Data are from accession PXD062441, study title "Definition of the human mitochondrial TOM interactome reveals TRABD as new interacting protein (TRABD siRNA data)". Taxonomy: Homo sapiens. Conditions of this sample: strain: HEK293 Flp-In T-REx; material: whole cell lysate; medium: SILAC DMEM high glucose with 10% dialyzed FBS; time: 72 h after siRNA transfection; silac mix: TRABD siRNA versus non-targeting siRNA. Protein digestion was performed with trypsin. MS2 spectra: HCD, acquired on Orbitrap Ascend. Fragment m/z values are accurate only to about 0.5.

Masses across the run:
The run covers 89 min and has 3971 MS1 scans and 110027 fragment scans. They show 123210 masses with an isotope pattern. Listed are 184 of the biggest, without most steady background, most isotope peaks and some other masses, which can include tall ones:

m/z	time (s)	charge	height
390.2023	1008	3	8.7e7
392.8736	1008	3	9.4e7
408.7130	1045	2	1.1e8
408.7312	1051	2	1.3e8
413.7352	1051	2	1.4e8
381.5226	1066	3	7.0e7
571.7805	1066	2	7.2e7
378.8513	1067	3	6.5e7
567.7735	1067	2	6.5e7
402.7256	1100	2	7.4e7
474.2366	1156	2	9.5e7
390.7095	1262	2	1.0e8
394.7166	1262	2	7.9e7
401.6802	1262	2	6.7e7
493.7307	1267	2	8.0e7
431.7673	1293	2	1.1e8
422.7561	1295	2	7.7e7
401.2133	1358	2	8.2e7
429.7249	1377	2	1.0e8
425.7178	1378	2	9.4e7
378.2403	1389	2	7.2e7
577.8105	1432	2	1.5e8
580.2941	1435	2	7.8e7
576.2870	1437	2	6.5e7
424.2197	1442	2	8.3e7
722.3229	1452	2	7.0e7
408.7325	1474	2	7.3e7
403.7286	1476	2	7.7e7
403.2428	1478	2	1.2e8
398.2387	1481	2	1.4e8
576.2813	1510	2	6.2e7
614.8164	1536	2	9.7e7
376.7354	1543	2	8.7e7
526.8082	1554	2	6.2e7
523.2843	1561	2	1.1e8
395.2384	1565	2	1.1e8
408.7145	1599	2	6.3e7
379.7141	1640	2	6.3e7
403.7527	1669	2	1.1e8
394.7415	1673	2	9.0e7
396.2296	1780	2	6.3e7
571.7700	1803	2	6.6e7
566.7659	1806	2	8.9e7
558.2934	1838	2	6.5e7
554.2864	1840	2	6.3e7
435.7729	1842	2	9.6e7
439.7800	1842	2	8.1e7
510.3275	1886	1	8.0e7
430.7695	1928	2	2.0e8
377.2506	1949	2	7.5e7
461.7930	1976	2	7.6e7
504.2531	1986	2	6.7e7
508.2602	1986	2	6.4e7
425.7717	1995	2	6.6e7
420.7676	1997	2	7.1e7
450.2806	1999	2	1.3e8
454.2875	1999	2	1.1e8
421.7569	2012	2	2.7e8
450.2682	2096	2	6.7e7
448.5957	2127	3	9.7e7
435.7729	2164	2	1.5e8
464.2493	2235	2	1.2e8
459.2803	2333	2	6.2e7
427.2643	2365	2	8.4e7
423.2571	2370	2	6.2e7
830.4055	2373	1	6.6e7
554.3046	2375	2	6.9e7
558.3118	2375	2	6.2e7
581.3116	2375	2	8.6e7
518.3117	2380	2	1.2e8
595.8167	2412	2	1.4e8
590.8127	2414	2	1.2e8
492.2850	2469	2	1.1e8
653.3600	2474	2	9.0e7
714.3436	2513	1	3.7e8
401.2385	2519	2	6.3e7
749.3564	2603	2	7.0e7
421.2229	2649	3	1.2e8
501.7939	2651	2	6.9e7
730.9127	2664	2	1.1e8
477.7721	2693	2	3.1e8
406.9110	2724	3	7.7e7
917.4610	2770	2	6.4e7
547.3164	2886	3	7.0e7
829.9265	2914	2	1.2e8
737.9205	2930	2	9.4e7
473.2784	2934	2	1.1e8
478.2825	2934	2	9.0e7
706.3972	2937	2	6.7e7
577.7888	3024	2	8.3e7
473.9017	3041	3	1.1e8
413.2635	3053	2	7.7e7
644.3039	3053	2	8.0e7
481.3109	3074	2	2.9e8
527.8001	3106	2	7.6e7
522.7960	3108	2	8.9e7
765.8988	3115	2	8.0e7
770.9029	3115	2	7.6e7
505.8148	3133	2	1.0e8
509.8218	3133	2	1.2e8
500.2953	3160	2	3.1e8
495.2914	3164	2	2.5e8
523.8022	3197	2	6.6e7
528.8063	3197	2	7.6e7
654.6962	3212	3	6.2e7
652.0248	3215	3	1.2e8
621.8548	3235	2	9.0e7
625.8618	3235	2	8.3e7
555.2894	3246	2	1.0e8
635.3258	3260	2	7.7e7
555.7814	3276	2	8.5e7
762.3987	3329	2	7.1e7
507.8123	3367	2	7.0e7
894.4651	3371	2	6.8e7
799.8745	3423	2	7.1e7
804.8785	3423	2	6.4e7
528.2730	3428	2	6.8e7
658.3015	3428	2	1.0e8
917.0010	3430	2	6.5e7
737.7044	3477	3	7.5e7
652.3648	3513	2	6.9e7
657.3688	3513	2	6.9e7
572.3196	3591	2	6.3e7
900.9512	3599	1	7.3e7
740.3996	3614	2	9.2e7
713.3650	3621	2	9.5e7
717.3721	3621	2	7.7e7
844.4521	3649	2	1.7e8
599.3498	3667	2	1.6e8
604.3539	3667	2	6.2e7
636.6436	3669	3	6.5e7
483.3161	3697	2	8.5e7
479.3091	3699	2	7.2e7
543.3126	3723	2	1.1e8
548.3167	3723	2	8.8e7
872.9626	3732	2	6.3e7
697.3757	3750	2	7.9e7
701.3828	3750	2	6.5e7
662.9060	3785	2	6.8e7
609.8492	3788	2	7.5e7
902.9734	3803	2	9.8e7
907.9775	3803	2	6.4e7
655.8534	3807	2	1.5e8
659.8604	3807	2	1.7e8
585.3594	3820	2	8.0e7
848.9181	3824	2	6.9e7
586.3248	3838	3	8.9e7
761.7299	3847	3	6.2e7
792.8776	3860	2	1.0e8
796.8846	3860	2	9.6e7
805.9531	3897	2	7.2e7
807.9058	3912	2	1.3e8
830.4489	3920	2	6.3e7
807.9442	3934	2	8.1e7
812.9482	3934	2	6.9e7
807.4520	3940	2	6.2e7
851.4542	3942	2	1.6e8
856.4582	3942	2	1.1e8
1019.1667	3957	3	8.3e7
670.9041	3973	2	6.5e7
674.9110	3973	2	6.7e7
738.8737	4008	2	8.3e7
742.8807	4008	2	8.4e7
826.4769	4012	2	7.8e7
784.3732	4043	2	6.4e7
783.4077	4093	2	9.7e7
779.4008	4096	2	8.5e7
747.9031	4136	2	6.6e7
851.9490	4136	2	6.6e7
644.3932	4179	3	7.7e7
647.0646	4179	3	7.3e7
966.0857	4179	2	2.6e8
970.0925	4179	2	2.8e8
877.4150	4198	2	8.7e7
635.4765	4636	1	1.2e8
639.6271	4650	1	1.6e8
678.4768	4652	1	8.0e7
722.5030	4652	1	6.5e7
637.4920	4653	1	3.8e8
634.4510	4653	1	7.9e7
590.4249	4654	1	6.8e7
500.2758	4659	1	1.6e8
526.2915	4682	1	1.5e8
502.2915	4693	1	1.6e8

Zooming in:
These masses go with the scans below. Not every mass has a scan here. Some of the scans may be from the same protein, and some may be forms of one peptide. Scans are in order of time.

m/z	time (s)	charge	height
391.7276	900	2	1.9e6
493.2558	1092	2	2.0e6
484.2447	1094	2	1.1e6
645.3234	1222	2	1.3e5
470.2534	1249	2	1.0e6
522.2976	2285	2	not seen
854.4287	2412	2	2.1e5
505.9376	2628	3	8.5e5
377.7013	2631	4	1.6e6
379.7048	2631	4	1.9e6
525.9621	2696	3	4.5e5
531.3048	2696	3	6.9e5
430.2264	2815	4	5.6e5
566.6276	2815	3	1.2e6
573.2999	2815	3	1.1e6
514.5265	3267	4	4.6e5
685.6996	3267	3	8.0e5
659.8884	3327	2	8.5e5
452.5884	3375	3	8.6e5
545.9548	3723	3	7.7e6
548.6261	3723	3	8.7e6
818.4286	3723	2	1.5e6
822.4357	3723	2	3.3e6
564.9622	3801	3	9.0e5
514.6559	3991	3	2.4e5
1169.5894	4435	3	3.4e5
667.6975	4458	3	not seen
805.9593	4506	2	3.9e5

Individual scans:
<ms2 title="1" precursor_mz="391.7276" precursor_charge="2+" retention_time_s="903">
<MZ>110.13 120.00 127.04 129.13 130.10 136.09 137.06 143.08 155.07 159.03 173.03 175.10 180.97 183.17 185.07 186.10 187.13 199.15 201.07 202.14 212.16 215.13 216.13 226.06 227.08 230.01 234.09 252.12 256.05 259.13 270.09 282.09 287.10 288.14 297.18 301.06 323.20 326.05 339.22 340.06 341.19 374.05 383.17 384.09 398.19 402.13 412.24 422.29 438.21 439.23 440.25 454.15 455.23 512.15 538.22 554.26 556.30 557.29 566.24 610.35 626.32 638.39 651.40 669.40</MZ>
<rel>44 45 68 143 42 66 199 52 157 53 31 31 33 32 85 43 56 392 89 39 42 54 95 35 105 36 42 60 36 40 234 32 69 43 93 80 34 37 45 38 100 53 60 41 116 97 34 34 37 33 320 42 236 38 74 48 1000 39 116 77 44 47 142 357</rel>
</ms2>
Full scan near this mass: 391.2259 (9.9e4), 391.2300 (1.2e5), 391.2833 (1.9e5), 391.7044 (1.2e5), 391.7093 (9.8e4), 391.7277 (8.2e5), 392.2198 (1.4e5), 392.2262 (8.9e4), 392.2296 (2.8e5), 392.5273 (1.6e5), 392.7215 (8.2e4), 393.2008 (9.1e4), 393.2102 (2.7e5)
Rank 1: ILTGGADK[Label:13C(6)15N(2)] (near certain)
From: Pre-mRNA-processing factor 19 (PRPF19, Q9UMS4)
Fragment annotation: y6 (556.30), a2 (199.15), y7 (669.40), y5 (455.23), y2 (270.09), y1-H2O (137.06), y1 (155.07), y7-H2O (651.40), y4 (398.19), b2 (227.08), y3 (341.19), b7-H2O (610.35), y6-H2O (538.22), y2-H2O (252.12), y6 13C (557.29), y5-NH3 (438.21), y3-H2O (323.20)

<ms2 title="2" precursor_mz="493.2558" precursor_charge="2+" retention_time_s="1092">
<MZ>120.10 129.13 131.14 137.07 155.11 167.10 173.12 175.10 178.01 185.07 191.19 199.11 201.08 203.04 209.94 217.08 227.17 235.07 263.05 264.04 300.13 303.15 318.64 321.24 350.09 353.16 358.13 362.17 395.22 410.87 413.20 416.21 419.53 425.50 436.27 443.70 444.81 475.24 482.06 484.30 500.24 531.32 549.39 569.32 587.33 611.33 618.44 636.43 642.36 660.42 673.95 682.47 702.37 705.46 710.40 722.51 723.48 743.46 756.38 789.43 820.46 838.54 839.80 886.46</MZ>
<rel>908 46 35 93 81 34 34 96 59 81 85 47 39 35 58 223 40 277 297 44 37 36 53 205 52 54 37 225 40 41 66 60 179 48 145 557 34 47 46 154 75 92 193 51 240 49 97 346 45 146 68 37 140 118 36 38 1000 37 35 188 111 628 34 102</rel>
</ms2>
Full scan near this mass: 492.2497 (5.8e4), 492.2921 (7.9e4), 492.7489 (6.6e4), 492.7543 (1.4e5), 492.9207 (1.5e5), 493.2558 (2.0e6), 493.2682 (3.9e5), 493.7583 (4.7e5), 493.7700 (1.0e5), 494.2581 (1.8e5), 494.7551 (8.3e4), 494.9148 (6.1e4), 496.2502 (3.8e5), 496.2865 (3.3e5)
Rank 1: FDSSLDR[Label:13C(6)15N(4)]K[Label:13C(6)15N(2)] (near certain)
From: Peptidyl-prolyl cis-trans isomerase FKBP4 (FKBP4, Q02790)
Fragment annotation: y6 (723.48), y7 (838.54), y5 (636.43), b2 (263.05), a2 (235.07), y6 2+ (362.17), y2 (321.24), y4 (549.39), p-H2O 2+ (484.30), y3 (436.27), y6-H2O (705.46), y7-H2O (820.46), y5-H2O (618.44), y1-H2O (137.07), y4-H2O (531.32), y1 (155.11), b3 (350.09)

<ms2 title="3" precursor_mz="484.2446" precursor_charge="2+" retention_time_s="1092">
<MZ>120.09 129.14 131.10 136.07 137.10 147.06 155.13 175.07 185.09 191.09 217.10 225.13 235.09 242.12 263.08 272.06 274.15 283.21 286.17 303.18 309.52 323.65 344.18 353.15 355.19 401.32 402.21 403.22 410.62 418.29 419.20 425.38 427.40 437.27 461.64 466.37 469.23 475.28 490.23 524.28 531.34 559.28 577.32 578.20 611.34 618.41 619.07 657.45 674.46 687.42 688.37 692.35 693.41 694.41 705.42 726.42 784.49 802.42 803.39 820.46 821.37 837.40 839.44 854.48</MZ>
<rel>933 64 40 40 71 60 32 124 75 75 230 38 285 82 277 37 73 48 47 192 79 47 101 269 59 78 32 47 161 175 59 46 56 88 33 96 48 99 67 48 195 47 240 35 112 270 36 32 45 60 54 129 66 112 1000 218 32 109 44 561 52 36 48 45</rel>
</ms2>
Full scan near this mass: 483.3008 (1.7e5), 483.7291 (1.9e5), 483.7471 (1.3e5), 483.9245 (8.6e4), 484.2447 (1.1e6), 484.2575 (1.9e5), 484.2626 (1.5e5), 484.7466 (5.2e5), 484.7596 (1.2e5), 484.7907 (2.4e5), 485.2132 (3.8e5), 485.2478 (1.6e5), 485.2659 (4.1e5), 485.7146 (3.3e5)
Relative to scan 2, the neutral mass is about 18.02 Da lighter. Shared peaks include scan 2's b2. Shifted by that mass: that scan's y2 to 303.18, y3 to 418.29, y4 to 531.34, y5 to 618.41, y6 to 705.42.
Rank 1: FDSSLDRK (near certain)
From: Peptidyl-prolyl cis-trans isomerase FKBP4 (FKBP4, Q02790)
Fragment annotation: y6 (705.42), y7 (820.46), a2 (235.09), b2 (263.08), y5 (618.41), y6 2+ (353.15), y4 (531.34), y2 (303.18), y3 (418.29), y7-H2O (802.42), y6-H2O 2+ (344.18), p-H2O 2+ (475.28), b4 (437.27), y3-NH3 (401.32), y1-H2O (129.14), y1 (147.06), y6-H2O (687.42)

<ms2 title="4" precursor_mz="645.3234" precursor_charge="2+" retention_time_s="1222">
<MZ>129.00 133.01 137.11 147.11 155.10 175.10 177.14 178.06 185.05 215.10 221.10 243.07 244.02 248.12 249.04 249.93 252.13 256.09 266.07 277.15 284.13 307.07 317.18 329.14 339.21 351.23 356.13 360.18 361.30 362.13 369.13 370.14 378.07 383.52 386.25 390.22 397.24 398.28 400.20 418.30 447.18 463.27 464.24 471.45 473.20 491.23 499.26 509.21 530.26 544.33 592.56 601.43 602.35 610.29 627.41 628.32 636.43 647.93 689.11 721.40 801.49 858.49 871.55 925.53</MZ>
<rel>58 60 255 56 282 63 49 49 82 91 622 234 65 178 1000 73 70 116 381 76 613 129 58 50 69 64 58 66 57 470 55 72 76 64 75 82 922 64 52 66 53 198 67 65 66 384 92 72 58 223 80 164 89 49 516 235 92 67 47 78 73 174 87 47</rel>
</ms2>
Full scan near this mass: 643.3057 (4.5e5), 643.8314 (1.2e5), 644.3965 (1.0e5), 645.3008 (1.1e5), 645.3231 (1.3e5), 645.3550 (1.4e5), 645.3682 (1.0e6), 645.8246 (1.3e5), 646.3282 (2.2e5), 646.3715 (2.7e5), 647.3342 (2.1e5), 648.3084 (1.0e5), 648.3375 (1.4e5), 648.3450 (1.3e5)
Rank 1: SSSGLGSSGSLSQK[Label:13C(6)15N(2)] (near certain)
From: Mediator of RNA polymerase II transcription subunit 1 (MED1, Q15648)
Fragment annotation: y6 (627.41), y1 (155.10), y1-H2O (137.11), y6 13C (628.32), y9 (858.49), p-H2O 2+ (636.43), y8 (801.49), y3 (370.14), b2 (175.10), a2 (147.11), y6-NH3 (610.29)

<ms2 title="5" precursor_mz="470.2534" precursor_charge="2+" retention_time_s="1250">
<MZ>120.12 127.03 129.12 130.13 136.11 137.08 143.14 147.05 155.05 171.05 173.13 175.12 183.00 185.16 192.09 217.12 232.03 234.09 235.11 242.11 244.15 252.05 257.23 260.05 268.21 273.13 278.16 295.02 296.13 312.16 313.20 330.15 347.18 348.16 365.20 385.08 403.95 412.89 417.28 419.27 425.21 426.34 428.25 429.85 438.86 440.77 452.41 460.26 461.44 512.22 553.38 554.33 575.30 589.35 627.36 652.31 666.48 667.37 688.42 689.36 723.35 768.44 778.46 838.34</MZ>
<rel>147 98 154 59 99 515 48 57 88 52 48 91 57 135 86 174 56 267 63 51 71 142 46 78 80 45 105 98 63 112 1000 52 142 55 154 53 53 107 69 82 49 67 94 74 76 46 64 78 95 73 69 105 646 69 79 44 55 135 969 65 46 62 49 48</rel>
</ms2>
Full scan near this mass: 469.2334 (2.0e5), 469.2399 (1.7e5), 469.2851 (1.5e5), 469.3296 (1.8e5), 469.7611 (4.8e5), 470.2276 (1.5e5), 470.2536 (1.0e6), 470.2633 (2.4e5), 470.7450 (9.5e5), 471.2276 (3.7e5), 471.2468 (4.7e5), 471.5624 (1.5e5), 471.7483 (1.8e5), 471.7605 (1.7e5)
Rank 1: DK[Label:13C(6)15N(2)]LFDQR[Label:13C(6)15N(4)] (near certain)
From: Peptidyl-prolyl cis-trans isomerase FKBP4 (FKBP4, Q02790)
Fragment annotation: y2 (313.20), y5 (688.42), y4 (575.30), b2-H2O (234.09), b3 (365.20), imm. F (120.12), b2 (252.05), b3-H2O (347.18), y1 (185.16), y6 2+ (412.89), p-H2O 2+ (461.44), y3 (428.25), b5 (627.36), b4 (512.22), y5 13C (689.36)

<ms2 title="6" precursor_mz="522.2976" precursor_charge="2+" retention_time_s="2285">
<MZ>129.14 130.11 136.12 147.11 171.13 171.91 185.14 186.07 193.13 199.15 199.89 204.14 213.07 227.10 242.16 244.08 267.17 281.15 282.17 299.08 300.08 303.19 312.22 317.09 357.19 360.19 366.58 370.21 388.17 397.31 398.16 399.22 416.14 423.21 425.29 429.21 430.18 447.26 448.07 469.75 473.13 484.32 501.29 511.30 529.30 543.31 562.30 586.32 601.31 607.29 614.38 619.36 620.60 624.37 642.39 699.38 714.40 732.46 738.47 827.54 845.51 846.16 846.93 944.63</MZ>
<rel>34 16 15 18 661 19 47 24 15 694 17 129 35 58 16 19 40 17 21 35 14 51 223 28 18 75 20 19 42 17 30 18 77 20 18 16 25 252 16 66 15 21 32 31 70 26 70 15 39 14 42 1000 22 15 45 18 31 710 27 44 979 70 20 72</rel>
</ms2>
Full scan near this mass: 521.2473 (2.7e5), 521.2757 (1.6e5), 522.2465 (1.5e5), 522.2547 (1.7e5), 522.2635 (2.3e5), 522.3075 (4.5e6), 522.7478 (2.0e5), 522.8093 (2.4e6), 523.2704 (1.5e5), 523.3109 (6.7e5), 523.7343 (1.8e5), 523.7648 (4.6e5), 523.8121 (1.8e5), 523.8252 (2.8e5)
Rank 1: VVILGDNWK (near certain)
From: SEC14-like protein 6 (SEC14L6, B5MCN3)
Fragment annotation: y5 (619.36), y7 (845.51), y6 (732.46), b2 (199.15), a2 (171.13), y3 (447.26), b3 (312.22), y8 (944.63), y4 (562.30), y7-H2O (827.54), y5-H2O (601.31), y1-H2O (129.14), y6-H2O (714.40), y3-NH3 (430.18), y3 13C (448.07)

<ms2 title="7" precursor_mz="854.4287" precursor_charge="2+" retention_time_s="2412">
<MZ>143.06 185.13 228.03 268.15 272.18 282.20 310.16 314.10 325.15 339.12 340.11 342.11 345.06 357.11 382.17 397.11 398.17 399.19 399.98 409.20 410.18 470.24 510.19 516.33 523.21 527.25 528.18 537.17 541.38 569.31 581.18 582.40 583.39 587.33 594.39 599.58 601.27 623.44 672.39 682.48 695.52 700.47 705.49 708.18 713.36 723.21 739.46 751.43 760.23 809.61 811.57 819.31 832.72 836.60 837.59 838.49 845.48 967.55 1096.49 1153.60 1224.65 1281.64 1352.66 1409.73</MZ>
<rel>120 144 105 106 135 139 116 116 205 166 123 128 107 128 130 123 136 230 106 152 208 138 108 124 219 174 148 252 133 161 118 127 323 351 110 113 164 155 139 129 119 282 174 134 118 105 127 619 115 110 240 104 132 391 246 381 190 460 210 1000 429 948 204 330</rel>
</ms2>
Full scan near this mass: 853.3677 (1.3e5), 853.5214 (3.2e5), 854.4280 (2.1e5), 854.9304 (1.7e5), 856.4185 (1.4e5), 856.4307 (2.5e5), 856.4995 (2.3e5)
Rank 1: GLGAGAGAGEESPATSLPR[Label:13C(6)15N(4)] (near certain)
From: Membrane-associated progesterone receptor component 2 (PGRMC2, O15173)
Fragment annotation: y11 (1153.60), y13 (1281.64), y7 (751.43), y9 (967.55), y12 (1224.65), y8 (838.49), y15 (1409.73), y5 (583.39), a6 (399.19), y10 (1096.49), y14 (1352.66), p-H2O 2+ (845.48), a8 (527.25), y15 2+ (705.49), b6-H2O (409.20), y1 (185.13), y2 (282.20), a2 (143.06), a10 (713.36), b9-H2O (594.39), b3 (228.03)

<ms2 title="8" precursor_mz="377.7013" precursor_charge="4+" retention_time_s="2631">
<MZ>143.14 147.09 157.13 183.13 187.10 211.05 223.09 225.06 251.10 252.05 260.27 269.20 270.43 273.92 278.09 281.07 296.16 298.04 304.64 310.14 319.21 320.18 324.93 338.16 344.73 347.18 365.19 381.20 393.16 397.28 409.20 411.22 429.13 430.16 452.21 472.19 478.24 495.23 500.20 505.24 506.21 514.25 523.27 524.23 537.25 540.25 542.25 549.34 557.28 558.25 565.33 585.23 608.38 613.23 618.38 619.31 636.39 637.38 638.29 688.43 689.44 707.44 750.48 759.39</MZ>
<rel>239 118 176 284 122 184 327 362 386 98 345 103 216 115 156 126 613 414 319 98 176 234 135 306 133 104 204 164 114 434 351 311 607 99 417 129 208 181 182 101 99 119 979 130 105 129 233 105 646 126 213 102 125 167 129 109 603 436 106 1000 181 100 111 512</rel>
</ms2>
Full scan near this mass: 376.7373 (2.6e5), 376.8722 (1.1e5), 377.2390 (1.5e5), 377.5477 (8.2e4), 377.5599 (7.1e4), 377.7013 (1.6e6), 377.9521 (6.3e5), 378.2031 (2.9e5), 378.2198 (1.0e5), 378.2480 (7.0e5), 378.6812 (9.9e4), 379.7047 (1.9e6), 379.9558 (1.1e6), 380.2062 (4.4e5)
Rank 1: LASHLNLAMC[Carbamidomethyl]HLK (near certain)
From: Peptidyl-prolyl cis-trans isomerase FKBP4 (FKBP4, Q02790)
Fragment annotation: y5 (688.43), y4 (557.28), b6 (636.39), y6 (759.39), y3 (397.28), b4 (409.20), y2 (260.27), b8 2+ (411.22), y5 13C (689.44), a2 (157.13), a4 (381.20), y5 2+ (344.73), y4-NH3 (540.25), y4 13C (558.25), y1 (147.09)

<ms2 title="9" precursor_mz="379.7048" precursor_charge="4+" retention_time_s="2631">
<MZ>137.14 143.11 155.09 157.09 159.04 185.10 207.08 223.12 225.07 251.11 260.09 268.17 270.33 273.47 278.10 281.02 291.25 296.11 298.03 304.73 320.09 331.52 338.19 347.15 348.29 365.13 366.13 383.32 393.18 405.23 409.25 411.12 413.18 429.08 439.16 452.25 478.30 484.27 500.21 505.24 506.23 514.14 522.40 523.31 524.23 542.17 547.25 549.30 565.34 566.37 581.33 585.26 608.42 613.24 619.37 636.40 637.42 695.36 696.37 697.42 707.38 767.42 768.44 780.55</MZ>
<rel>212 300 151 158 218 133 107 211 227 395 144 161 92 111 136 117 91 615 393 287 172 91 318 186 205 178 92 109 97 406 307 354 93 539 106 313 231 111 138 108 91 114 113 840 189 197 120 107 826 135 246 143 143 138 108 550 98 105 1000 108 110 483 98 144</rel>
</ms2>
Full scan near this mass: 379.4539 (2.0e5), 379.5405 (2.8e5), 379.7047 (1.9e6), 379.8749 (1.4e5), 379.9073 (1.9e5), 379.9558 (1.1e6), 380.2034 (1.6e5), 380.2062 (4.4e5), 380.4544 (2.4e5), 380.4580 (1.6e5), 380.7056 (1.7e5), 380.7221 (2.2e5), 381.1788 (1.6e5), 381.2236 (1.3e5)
Relative to scan 8, this peptide measures about 8.01 Da heavier. Recurring here: scan 8's b4, b6 and b8 2+. Shifted by that mass: that scan's y1 to 155.09, y2 to 268.17, y3 to 405.23, y4 to 565.34, y5 to 696.37.
Rank 1: LASHLNLAMC[Carbamidomethyl]HLK[Label:13C(6)15N(2)] (near certain)
From: Peptidyl-prolyl cis-trans isomerase FKBP4 (FKBP4, Q02790)
Fragment annotation: y5 (696.37), y4 (565.34), b6 (636.40), y6 (767.42), y3 (405.23), b8 2+ (411.12), b4 (409.25), y1-H2O (137.14), y2 (268.17), y1 (155.09), y4 13C (566.37), b2 (185.10), b5 (522.40), y5 13C (697.42), b6 13C (637.42), y6 13C (768.44)

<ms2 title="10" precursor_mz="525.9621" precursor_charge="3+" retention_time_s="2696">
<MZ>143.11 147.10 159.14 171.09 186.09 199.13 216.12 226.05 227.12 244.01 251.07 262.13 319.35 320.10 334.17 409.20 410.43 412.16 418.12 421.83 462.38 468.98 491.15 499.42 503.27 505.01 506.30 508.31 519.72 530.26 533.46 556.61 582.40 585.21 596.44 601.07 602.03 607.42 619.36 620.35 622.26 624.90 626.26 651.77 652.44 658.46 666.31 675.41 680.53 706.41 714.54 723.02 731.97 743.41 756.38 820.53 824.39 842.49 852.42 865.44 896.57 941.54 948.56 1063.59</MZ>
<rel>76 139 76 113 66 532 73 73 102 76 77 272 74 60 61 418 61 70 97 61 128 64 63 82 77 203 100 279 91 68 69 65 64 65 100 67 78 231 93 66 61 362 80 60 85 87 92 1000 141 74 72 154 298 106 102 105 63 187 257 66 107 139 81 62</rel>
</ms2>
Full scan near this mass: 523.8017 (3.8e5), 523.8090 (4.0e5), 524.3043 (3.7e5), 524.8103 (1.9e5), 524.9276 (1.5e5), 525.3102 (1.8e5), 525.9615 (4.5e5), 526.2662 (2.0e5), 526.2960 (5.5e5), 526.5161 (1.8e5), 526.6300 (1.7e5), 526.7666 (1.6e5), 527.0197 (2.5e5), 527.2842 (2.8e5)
Against scan 1, the neutral mass is about 793.42 Da heavier. Recurring here: that scan's b2. Shifted by that mass: that scan's y1 to 948.56 (y8 here), y2 to 1063.59 (y9 here).
Rank 1: ILTGGADKNVVVFDK (near certain)
From: Pre-mRNA-processing factor 19 (PRPF19, Q9UMS4)
Fragment annotation: y13 2+ (675.41), a2 (199.13), y3 (409.20), y12 2+ (624.90), y14 2+ (731.97), y4 (508.31), y2 (262.13), b9-H2O (852.42), y5 (607.42), y14-H2O 2+ (723.02), y1 (147.10), y7 (820.53), b2 (227.12), b8 (756.38), y11 2+ (596.44), y13-H2O 2+ (666.31), y8 (948.56), y6 (706.41), y9 (1063.59)

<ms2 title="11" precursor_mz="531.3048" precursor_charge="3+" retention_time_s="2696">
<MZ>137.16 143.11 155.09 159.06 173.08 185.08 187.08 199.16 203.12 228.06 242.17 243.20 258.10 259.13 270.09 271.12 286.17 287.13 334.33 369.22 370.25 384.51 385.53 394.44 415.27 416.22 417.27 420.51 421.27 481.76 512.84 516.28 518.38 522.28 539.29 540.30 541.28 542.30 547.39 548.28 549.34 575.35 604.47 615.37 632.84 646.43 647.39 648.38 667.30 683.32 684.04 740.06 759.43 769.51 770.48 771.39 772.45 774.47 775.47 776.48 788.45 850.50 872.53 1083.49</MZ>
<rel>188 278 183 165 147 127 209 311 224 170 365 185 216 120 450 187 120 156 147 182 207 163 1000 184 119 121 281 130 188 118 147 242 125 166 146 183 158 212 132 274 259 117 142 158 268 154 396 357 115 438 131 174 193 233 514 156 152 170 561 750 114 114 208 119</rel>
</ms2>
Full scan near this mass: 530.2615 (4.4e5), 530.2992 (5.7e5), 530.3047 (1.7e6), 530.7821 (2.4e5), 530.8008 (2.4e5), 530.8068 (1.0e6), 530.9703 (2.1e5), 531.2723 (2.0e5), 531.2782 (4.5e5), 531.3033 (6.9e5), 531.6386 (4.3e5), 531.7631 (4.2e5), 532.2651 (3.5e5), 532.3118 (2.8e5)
Against scan 10, this peptide measures about 16.03 Da heavier. Shifted by that mass, divided by the ion's charge: that scan's y11 2+ to 604.47, y12 2+ to 632.84, y13 2+ to 683.32, y14 2+ to 740.06.
Rank 1: ILTGGADK[Label:13C(6)15N(2)]NVVVFDK[Label:13C(6)15N(2)] (near certain)
From: Pre-mRNA-processing factor 19 (PRPF19, Q9UMS4)
Fragment annotation: y2 (270.09), y13 2+ (683.32), a2 (199.16), y3 (417.27), y12 2+ (632.84), y4 (516.28), y1-H2O (137.16), y1 (155.09), y9 2+ (540.30), y14 2+ (740.06), y10 3+ (384.51), y5 (615.37), b11 2+ (539.29), y11 2+ (604.47)

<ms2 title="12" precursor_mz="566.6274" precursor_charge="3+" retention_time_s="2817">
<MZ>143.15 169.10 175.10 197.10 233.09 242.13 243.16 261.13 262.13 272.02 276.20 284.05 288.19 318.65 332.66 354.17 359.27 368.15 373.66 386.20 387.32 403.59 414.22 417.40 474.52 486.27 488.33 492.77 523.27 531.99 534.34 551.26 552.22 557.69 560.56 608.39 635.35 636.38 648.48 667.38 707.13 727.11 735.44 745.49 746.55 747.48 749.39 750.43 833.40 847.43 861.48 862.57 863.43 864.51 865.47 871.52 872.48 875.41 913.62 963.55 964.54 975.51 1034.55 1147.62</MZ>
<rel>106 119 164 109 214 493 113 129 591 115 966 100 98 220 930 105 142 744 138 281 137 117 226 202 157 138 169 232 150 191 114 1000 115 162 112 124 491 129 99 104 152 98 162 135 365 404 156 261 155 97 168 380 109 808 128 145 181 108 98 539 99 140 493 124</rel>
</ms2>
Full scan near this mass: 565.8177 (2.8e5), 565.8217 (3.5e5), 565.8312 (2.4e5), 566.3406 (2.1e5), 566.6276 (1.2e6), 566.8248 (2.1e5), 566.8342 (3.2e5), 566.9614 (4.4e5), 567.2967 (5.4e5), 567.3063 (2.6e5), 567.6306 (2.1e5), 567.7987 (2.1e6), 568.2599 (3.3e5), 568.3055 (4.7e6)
Rank 1: RGEAHLAVNDFELAR (near certain)
From: Peptidyl-prolyl cis-trans isomerase FKBP4 (FKBP4, Q02790)
Fragment annotation: b5 (551.26), b5 2+ (276.20), b6 2+ (332.66), y7 (864.51), b7 2+ (368.15), y8 (963.55), y9 (1034.55), y5 (635.35), a4 (386.20), y6 (750.43), b4 (414.22), y4 (488.33), y1 (175.10), b7 (735.44), a5 or b10-H2O 2+ (523.27), y3 (359.27), y7 13C (865.47), y10 (1147.62), b5 13C (552.22), b2-NH3 (197.10), y8 13C (964.54), b13 2+ (727.11), y7-NH3 (847.43)

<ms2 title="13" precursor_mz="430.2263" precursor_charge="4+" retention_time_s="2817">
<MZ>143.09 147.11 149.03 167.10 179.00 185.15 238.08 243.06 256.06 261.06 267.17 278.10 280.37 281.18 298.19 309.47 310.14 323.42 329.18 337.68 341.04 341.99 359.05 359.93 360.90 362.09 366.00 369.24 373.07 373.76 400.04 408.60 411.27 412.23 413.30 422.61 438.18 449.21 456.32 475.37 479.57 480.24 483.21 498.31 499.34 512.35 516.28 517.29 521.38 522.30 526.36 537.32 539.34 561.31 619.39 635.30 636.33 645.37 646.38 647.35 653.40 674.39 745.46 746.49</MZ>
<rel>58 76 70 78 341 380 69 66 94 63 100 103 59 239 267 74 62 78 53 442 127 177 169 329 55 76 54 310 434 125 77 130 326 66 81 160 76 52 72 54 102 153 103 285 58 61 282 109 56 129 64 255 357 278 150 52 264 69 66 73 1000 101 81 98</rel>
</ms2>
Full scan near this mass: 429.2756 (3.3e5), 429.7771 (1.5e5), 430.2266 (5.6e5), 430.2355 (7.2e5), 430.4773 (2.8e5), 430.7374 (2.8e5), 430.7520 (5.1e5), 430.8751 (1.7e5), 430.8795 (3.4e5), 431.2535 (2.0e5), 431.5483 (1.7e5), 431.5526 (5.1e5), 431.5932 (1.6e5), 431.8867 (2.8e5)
Rank 1: R[Label:13C(6)15N(4)]GEAHLAVNDFELAR[Label:13C(6)15N(4)] (near certain)
From: Peptidyl-prolyl cis-trans isomerase FKBP4 (FKBP4, Q02790)
Fragment annotation: b6 2+ (337.68), b7 2+ (373.07), y1 (185.15), y3 (369.24), y4 (498.31), b5 (561.31), b10 2+ (537.32), b5 2+ (281.18), b8 2+ (422.61), b9 2+ or y4-H2O (480.24), b6 (674.39), y2 (256.06), b7 (745.46), y1-H2O (167.10), y5 (645.37), y4 13C (499.34)

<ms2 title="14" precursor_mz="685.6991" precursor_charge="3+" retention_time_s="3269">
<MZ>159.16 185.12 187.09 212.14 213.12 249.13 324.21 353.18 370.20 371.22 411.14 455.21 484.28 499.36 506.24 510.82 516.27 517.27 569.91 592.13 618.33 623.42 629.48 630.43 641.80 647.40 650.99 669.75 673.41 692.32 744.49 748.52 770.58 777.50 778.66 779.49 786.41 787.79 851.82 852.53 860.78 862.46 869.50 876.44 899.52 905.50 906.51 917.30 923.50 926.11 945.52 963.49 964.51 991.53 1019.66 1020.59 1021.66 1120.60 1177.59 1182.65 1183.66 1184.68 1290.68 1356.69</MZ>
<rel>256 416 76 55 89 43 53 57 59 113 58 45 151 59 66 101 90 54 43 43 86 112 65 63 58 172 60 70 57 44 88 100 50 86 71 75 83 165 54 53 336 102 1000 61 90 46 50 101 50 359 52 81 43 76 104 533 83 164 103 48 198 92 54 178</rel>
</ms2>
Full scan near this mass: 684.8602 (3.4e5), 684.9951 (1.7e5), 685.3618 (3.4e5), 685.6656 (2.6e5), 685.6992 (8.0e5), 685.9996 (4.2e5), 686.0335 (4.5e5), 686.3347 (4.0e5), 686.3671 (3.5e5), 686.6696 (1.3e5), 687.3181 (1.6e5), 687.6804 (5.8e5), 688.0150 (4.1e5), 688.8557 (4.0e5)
Rank 1: GEHSIVYLK[Label:13C(6)15N(2)]PSYAFGSVGK[Label:13C(6)15N(2)] (near certain)
From: Peptidyl-prolyl cis-trans isomerase FKBP4 (FKBP4, Q02790)
Fragment annotation: y10 (1020.59), y17-H2O 2+ (926.11), a2 (159.16), b6 (623.42), y10 2+ (510.82), b8 (899.52), y10 13C (1021.66), b7 (786.41), b2 (187.09), b5-H2O (506.24), b4 (411.14), y7 (673.41), y2 (212.14), b3 (324.21), y9-NH3 (906.51), y9 (923.50), y9-H2O (905.50), y5 (455.21), y11-H2O 2+ (569.91)

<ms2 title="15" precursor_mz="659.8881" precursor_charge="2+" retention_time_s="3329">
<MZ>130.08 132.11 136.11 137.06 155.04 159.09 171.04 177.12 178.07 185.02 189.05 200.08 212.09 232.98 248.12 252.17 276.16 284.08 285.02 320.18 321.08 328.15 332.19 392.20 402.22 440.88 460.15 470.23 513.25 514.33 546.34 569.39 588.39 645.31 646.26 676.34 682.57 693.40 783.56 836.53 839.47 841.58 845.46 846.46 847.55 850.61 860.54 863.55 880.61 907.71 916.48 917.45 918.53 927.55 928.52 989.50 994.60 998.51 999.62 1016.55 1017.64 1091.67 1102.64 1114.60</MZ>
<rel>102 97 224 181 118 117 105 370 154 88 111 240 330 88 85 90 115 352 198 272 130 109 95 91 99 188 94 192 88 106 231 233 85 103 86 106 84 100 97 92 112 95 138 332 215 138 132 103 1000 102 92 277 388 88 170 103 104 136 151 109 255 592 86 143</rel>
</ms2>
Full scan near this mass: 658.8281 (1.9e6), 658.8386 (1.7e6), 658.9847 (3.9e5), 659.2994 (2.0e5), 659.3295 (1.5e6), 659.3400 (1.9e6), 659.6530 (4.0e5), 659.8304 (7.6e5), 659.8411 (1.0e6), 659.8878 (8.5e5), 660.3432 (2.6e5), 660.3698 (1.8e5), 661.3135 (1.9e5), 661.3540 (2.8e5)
Rank 1: NLPNPTLVTIAR[Label:13C(6)15N(4)] (near certain)
From: UPF0489 protein C5orf22 (C5orf22, Q49AR2)
Fragment annotation: y8 (880.61), y10 (1091.67), a2 (200.08), y5 (569.39), y10 2+ (546.34), y4 (470.23), y8 2+ (440.88), y9 (994.60), y8-NH3 (863.55), y7 (783.56), y1 (185.02), y6 (682.57)

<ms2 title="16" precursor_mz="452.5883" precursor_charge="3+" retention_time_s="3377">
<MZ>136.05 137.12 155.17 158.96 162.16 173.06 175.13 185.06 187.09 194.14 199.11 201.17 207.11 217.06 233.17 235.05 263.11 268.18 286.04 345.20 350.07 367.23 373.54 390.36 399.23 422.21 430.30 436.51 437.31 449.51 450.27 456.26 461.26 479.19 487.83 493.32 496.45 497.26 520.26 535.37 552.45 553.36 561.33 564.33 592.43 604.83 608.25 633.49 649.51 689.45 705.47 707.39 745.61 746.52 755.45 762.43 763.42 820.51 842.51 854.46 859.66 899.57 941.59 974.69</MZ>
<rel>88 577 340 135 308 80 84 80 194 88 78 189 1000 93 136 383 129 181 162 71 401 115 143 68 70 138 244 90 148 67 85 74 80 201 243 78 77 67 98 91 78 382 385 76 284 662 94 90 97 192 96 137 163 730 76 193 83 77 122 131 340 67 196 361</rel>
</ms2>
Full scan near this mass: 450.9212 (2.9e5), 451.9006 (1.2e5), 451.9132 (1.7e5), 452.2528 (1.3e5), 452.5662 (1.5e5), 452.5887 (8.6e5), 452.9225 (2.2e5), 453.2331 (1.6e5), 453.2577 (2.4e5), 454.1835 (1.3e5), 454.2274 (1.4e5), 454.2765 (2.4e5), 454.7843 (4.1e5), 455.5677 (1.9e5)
Rank 1: FSFDLGK[Label:13C(6)15N(2)]GEVIK[Label:13C(6)15N(2)] (near certain)
From: Peptidyl-prolyl cis-trans isomerase FKBP4 (FKBP4, Q02790)
Fragment annotation: a2 (207.11), y7 (746.52), y11 2+ (604.83), y1-H2O (137.12), y10 2+ (561.33), b2 (235.05), y5 (553.36), y9 (974.69), y8 (859.66), y1 (155.17), b11-H2O 2+ or b5-H2O (592.43), y8 2+ (430.30), y9 2+ (487.83), b4-H2O (479.19), y6 (689.45), y2 (268.18), y8-NH3 or b8-H2O (842.51), y3 (367.23), b2-H2O (217.06), y5-H2O (535.37), y10-H2O 2+ (552.45), y4 (496.45), y6 2+ (345.20), b4 (497.26)

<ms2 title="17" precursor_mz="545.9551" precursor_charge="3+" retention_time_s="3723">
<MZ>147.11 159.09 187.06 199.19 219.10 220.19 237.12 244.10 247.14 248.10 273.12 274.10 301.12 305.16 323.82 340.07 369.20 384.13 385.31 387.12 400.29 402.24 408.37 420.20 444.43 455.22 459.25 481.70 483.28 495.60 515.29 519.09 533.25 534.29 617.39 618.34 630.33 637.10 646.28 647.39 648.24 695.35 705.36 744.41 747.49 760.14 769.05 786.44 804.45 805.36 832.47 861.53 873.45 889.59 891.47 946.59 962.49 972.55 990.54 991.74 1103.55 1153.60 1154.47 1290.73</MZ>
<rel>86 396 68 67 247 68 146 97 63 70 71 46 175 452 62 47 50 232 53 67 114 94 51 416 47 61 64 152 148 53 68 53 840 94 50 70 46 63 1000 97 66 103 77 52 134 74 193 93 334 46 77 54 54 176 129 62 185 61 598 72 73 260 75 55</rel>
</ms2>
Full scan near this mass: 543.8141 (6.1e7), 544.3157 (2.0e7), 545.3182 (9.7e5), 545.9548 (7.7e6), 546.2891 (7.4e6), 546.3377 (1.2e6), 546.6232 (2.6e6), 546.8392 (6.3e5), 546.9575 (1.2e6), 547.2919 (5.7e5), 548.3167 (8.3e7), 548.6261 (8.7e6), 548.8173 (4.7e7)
Rank 1: VFVHYTGWLLDGTK (near certain)
From: Peptidyl-prolyl cis-trans isomerase FKBP4 (FKBP4, Q02790)
Fragment annotation: y5 (533.25), y9 or b8 (990.54), y3 (305.16), y4 (420.20), imm. W (159.09), b7 (804.45), y10 (1153.60), a2 (219.10), y13 2+ (769.05), a8 (962.49), y8 (889.59), b4 (483.28), b6 (747.49), y12 2+ or b12 2+ (695.35), y5 13C (534.29), y4-H2O (402.24), b7-H2O (786.44), y1 (147.11), y7 (832.47), y10 13C (1154.47), b9 (1103.55), y2 (248.10), a5 (618.34), y5-H2O (515.29), b2 (247.14), y11 (1290.73), b7 13C (805.36)

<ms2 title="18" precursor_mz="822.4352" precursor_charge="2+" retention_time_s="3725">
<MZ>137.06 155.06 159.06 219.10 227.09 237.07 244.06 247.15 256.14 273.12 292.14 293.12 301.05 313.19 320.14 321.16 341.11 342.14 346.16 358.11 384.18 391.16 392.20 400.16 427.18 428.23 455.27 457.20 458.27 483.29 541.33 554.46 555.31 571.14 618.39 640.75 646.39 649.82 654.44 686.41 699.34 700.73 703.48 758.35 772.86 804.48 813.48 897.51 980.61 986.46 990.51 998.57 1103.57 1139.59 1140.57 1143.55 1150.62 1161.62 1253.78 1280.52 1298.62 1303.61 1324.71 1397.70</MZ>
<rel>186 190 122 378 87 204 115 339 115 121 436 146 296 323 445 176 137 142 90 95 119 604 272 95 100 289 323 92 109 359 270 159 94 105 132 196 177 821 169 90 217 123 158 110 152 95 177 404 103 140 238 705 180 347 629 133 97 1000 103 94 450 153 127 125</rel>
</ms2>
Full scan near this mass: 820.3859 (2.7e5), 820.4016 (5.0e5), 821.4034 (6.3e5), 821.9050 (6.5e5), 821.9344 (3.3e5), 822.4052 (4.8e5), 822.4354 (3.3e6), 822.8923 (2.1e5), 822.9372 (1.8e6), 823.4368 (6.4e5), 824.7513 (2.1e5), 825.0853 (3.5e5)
Compared with scan 17, this peptide measures about 8.01 Da heavier. The peaks in common include scan 17's b2, b4, b7 and b9. Shifted by that mass: scan 17's y1 to 155.06, y2 to 256.14, y3 to 313.19, y4 to 428.23, y5 to 541.33.
Rank 1: VFVHYTGWLLDGTK[Label:13C(6)15N(2)] (near certain)
From: Peptidyl-prolyl cis-trans isomerase FKBP4 (FKBP4, Q02790)
Fragment annotation: y10 (1161.62), y11 2+ (649.82), y9 (998.57), y11 (1298.62), y8 (897.51), a2 (219.10), b4 (483.29), b2 (247.15), y3 (313.19), a4 (455.27), y4 (428.23), y5 (541.33), b8 (990.51), y12 2+ (699.34), y1 (155.06), y1-H2O (137.06), b9 (1103.57), p-H2O 2+ (813.48), b5 (646.39), y6 (654.44), y13 2+ (772.86), a5 (618.39), y12 (1397.70), imm. W (159.06), y2 (256.14), b7 (804.48), b3 (346.16)

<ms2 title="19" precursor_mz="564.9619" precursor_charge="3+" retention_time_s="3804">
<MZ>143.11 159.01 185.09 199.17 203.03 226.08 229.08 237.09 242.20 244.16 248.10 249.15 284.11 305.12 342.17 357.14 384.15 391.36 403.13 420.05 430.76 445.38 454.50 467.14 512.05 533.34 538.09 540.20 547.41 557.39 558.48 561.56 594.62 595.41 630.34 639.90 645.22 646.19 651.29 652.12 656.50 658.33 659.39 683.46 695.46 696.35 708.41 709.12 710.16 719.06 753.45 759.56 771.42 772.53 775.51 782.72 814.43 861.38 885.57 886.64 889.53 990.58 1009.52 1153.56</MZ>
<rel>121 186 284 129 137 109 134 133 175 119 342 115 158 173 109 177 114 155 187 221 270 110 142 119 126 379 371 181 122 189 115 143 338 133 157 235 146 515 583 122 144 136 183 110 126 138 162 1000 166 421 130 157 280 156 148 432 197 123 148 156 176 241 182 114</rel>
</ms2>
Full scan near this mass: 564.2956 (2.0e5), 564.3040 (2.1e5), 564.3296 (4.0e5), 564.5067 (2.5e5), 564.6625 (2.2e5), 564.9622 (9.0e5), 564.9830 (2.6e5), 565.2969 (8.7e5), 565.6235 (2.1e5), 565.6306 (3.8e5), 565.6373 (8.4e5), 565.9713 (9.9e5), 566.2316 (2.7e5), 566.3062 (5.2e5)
Against scan 17, this peptide measures about 57.02 Da heavier. Shared peaks include that scan's y2, y3, y4, y5, y8 and y10. Shifted by that mass: that scan's b4 to 540.20, b7 to 861.38.
Rank 1: [Carbamidomethyl]-VFVHYTGWLLDGTK (likely)
From: Peptidyl-prolyl cis-trans isomerase FKBP4 (FKBP4, Q02790), if the peptide is right
Fragment annotation: y6 (646.19), y5 (533.34), y2 (248.10), y9 (990.58), y4 (420.05), imm. W (159.01), b4 (540.20), y8 (889.53), y3 (305.12), y12 2+ (695.46), b7 (861.38), y10 (1153.56), y8 2+ (445.38)

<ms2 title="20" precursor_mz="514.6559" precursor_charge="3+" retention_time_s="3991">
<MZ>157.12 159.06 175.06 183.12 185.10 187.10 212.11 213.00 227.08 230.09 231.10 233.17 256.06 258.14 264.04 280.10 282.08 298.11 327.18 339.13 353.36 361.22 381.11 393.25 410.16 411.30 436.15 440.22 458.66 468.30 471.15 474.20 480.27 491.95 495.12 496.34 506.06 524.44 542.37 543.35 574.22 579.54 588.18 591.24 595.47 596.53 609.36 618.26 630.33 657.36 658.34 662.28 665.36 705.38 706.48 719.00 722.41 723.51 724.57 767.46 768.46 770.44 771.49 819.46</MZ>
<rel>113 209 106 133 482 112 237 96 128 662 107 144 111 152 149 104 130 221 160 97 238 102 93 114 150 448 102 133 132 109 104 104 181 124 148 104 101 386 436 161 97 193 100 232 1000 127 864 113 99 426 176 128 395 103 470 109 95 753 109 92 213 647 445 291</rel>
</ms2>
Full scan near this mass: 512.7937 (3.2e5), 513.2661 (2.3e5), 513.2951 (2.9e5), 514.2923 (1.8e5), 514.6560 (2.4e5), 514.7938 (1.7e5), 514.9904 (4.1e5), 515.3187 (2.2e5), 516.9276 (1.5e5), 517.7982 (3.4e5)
Rank 1: K[Label:13C(6)15N(2)]LMVEPLQAILIR[Label:13C(6)15N(4)] (near certain)
From: Cullin-2 (CUL2, Q13617)
Fragment annotation: y5 (595.47), b5 (609.36), y6 (723.51), y1 (185.10), b6 (706.48), y3 (411.30), y4 (524.44), b7 (819.46), b4 (480.27), b2-NH3 (233.17), y5 13C (596.53), y3-H2O (393.25), y6 13C (724.57), b8 2+ (474.20)

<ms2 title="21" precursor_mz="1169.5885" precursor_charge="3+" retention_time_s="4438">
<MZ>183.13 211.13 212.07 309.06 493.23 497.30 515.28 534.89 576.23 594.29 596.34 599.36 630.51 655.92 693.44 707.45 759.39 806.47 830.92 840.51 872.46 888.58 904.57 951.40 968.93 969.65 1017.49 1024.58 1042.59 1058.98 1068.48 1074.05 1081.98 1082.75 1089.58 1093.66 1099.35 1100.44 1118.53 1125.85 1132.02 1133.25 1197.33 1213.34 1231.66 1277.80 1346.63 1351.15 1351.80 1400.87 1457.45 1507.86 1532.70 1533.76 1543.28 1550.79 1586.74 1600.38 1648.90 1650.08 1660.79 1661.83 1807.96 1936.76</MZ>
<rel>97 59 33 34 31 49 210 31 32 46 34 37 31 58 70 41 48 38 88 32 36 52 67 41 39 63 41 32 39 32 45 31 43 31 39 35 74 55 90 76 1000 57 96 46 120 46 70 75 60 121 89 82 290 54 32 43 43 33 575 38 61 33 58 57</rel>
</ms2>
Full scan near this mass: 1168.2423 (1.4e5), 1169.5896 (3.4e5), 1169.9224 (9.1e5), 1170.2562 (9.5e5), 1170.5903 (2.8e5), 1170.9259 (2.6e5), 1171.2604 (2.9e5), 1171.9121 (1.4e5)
Rank 1: IPPNATLVFEVELFEFKGEDLTEEEDGGIIR (near certain)
From: Peptidyl-prolyl cis-trans isomerase FKBP4 (FKBP4, Q02790)
Fragment annotation: y30 3+ (1132.02), y29 2+ (1648.90), y14 (1532.70), y5 (515.28), y24 2+ (1400.87), y11 (1231.66), a2 (183.13), y10 (1118.53), y25 2+ (1457.45), y15 2+ (830.92), y26 2+ (1507.86), y23 2+ (1351.15), y12 (1346.63), y16 2+ (904.57), y15 (1660.79), b2 (211.13), y16 (1807.96), y17 (1936.76), y14 13C (1533.76), y8 (888.58), y5-H2O (497.30), y7 (759.39), y21 2+ (1213.34), b6 (594.29), y22 2+ (1277.80), y9 (1017.49), b7 (707.45), y17 2+ (968.93), y18 2+ (1042.59), b8 (806.47), y28 2+ (1600.38), y15 13C (1661.83), y27 2+ (1543.28), b6-H2O (576.23), b5 (493.23)

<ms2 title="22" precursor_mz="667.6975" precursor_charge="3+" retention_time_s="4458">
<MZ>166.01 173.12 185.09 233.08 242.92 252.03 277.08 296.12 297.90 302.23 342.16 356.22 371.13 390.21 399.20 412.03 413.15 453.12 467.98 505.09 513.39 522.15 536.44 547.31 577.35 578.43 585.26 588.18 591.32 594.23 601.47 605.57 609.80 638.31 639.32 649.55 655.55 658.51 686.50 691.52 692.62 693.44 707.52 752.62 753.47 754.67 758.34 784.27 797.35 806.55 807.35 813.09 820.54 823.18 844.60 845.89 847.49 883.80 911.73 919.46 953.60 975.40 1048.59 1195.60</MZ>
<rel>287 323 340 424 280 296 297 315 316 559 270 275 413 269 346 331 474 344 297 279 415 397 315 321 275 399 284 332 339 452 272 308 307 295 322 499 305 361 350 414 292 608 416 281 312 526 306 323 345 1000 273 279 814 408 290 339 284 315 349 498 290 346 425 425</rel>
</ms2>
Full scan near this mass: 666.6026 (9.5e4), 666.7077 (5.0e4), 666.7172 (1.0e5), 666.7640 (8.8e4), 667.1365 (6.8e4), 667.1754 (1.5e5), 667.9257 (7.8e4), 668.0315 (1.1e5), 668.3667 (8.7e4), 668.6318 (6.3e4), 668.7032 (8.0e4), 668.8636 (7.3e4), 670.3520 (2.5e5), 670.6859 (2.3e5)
Relative to scan 21, this peptide measures about 1505.67 Da lighter. Shared peaks include that scan's b6, b7 and b8. Moved by the same mass, divided by the ion's charge: scan 21's y16 to 302.23 (y2 here), y28 2+ to 847.49 (y14 2+ here).
Rank 1: IPPNATLVFEVELFEFK[Label:13C(6)15N(2)] (near certain)
From: Peptidyl-prolyl cis-trans isomerase FKBP4 (FKBP4, Q02790)
Fragment annotation: b8 (806.55), y6 (820.54), y2 (302.23), y7 (919.46), b6 (594.23), y9 (1195.60), y8 (1048.59), b7 (707.52), y5 (691.52), y4 (578.43), b11 2+ (591.32), b9 (953.60), y14 2+ (847.49), b6-NH3 (577.35), b8 13C (807.35)

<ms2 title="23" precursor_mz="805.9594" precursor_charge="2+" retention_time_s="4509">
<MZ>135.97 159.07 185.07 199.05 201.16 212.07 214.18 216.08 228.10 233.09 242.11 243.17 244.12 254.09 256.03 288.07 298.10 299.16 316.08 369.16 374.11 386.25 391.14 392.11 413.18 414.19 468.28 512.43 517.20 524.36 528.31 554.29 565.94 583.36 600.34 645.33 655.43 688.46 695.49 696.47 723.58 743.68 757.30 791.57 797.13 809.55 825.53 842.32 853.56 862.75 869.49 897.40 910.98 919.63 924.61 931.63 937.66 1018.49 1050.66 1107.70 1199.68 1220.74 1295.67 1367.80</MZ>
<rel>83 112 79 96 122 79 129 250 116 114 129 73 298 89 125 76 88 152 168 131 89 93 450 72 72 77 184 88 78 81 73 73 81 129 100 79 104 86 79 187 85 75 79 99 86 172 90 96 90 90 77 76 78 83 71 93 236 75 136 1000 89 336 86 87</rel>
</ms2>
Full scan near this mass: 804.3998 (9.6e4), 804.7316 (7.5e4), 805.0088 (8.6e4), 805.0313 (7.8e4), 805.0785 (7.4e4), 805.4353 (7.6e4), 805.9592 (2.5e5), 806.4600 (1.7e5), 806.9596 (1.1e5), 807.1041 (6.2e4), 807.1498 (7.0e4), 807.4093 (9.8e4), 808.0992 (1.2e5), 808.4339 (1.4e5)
Rank 1: NEFIGLQLLDVLAR[Label:13C(6)15N(4)] (near certain)
From: Inverted formin-2 (INF2, Q27J81)
Fragment annotation: y10 (1107.70), b3 (391.14), y11 (1220.74), b2 (244.12), a2 (216.08), y8 (937.66), y6 (696.47), y4 (468.28), y7 (809.55), y9 (1050.66), y3 (369.16), y5 (583.36), y2 (256.03), y7-H2O (791.57), b3-NH3 (374.11), y12 (1367.80), p-H2O 2+ (797.13), y8-H2O (919.63), y1 (185.07), b8-H2O (897.40), y10 2+ (554.29), b3 13C (392.11)

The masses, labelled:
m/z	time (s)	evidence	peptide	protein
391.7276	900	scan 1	ILTGGADK[Label:13C(6)15N(2)]	PRPF19
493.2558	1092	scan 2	FDSSLDR[Label:13C(6)15N(4)]K[Label:13C(6)15N(2)]	FKBP4
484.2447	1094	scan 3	FDSSLDRK	FKBP4
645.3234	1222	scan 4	SSSGLGSSGSLSQK[Label:13C(6)15N(2)]	MED1
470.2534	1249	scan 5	DK[Label:13C(6)15N(2)]LFDQR[Label:13C(6)15N(4)]	FKBP4
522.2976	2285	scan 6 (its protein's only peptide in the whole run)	VVILGDNWK	SEC14L6 (rests on one peptide)
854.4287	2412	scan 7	GLGAGAGAGEESPATSLPR[Label:13C(6)15N(4)]	PGRMC2
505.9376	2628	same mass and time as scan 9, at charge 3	LASHLNLAMC[Carbamidomethyl]HLK[Label:13C(6)15N(2)]	FKBP4
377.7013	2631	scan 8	LASHLNLAMC[Carbamidomethyl]HLK	FKBP4
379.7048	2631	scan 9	LASHLNLAMC[Carbamidomethyl]HLK[Label:13C(6)15N(2)]	FKBP4
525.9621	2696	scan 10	ILTGGADKNVVVFDK	PRPF19
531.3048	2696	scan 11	ILTGGADK[Label:13C(6)15N(2)]NVVVFDK[Label:13C(6)15N(2)]	PRPF19
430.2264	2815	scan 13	R[Label:13C(6)15N(4)]GEAHLAVNDFELAR[Label:13C(6)15N(4)]	FKBP4
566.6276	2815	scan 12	RGEAHLAVNDFELAR	FKBP4
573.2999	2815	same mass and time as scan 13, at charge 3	R[Label:13C(6)15N(4)]GEAHLAVNDFELAR[Label:13C(6)15N(4)]	FKBP4
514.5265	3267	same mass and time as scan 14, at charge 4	GEHSIVYLK[Label:13C(6)15N(2)]PSYAFGSVGK[Label:13C(6)15N(2)]	FKBP4
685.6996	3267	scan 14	GEHSIVYLK[Label:13C(6)15N(2)]PSYAFGSVGK[Label:13C(6)15N(2)]	FKBP4
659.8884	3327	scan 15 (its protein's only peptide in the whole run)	NLPNPTLVTIAR[Label:13C(6)15N(4)]	C5orf22 (rests on one peptide)
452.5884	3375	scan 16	FSFDLGK[Label:13C(6)15N(2)]GEVIK[Label:13C(6)15N(2)]	FKBP4
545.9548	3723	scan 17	VFVHYTGWLLDGTK	FKBP4
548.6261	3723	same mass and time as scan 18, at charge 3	VFVHYTGWLLDGTK[Label:13C(6)15N(2)]	FKBP4
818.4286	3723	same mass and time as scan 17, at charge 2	VFVHYTGWLLDGTK	FKBP4
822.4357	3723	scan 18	VFVHYTGWLLDGTK[Label:13C(6)15N(2)]	FKBP4
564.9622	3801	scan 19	[Carbamidomethyl]-VFVHYTGWLLDGTK (uncertain)	FKBP4, if the peptide is right
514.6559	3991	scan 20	K[Label:13C(6)15N(2)]LMVEPLQAILIR[Label:13C(6)15N(4)]	CUL2
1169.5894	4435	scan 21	IPPNATLVFEVELFEFKGEDLTEEEDGGIIR	FKBP4
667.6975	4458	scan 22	IPPNATLVFEVELFEFK[Label:13C(6)15N(2)]	FKBP4
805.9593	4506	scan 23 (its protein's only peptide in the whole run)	NEFIGLQLLDVLAR[Label:13C(6)15N(4)]	INF2 (rests on one peptide)

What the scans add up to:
- Scans 1, 10 and 11: 2 peptides of Pre-mRNA-processing factor 19 (PRPF19, Q9UMS4). These scans cover residues 237-251 of its 504 residues.
- Scans 2, 3, 5, 8, 9, 12, 13, 14, 16, 17, 18, 21 and 22: 9 peptides of Peptidyl-prolyl cis-trans isomerase FKBP4 (FKBP4, Q02790). These scans cover residues 53-74, 77-88, 122-152, 180-186, 214-232, 319-331 and 359-373 of its 459 residues. Scan 19 may belong here too.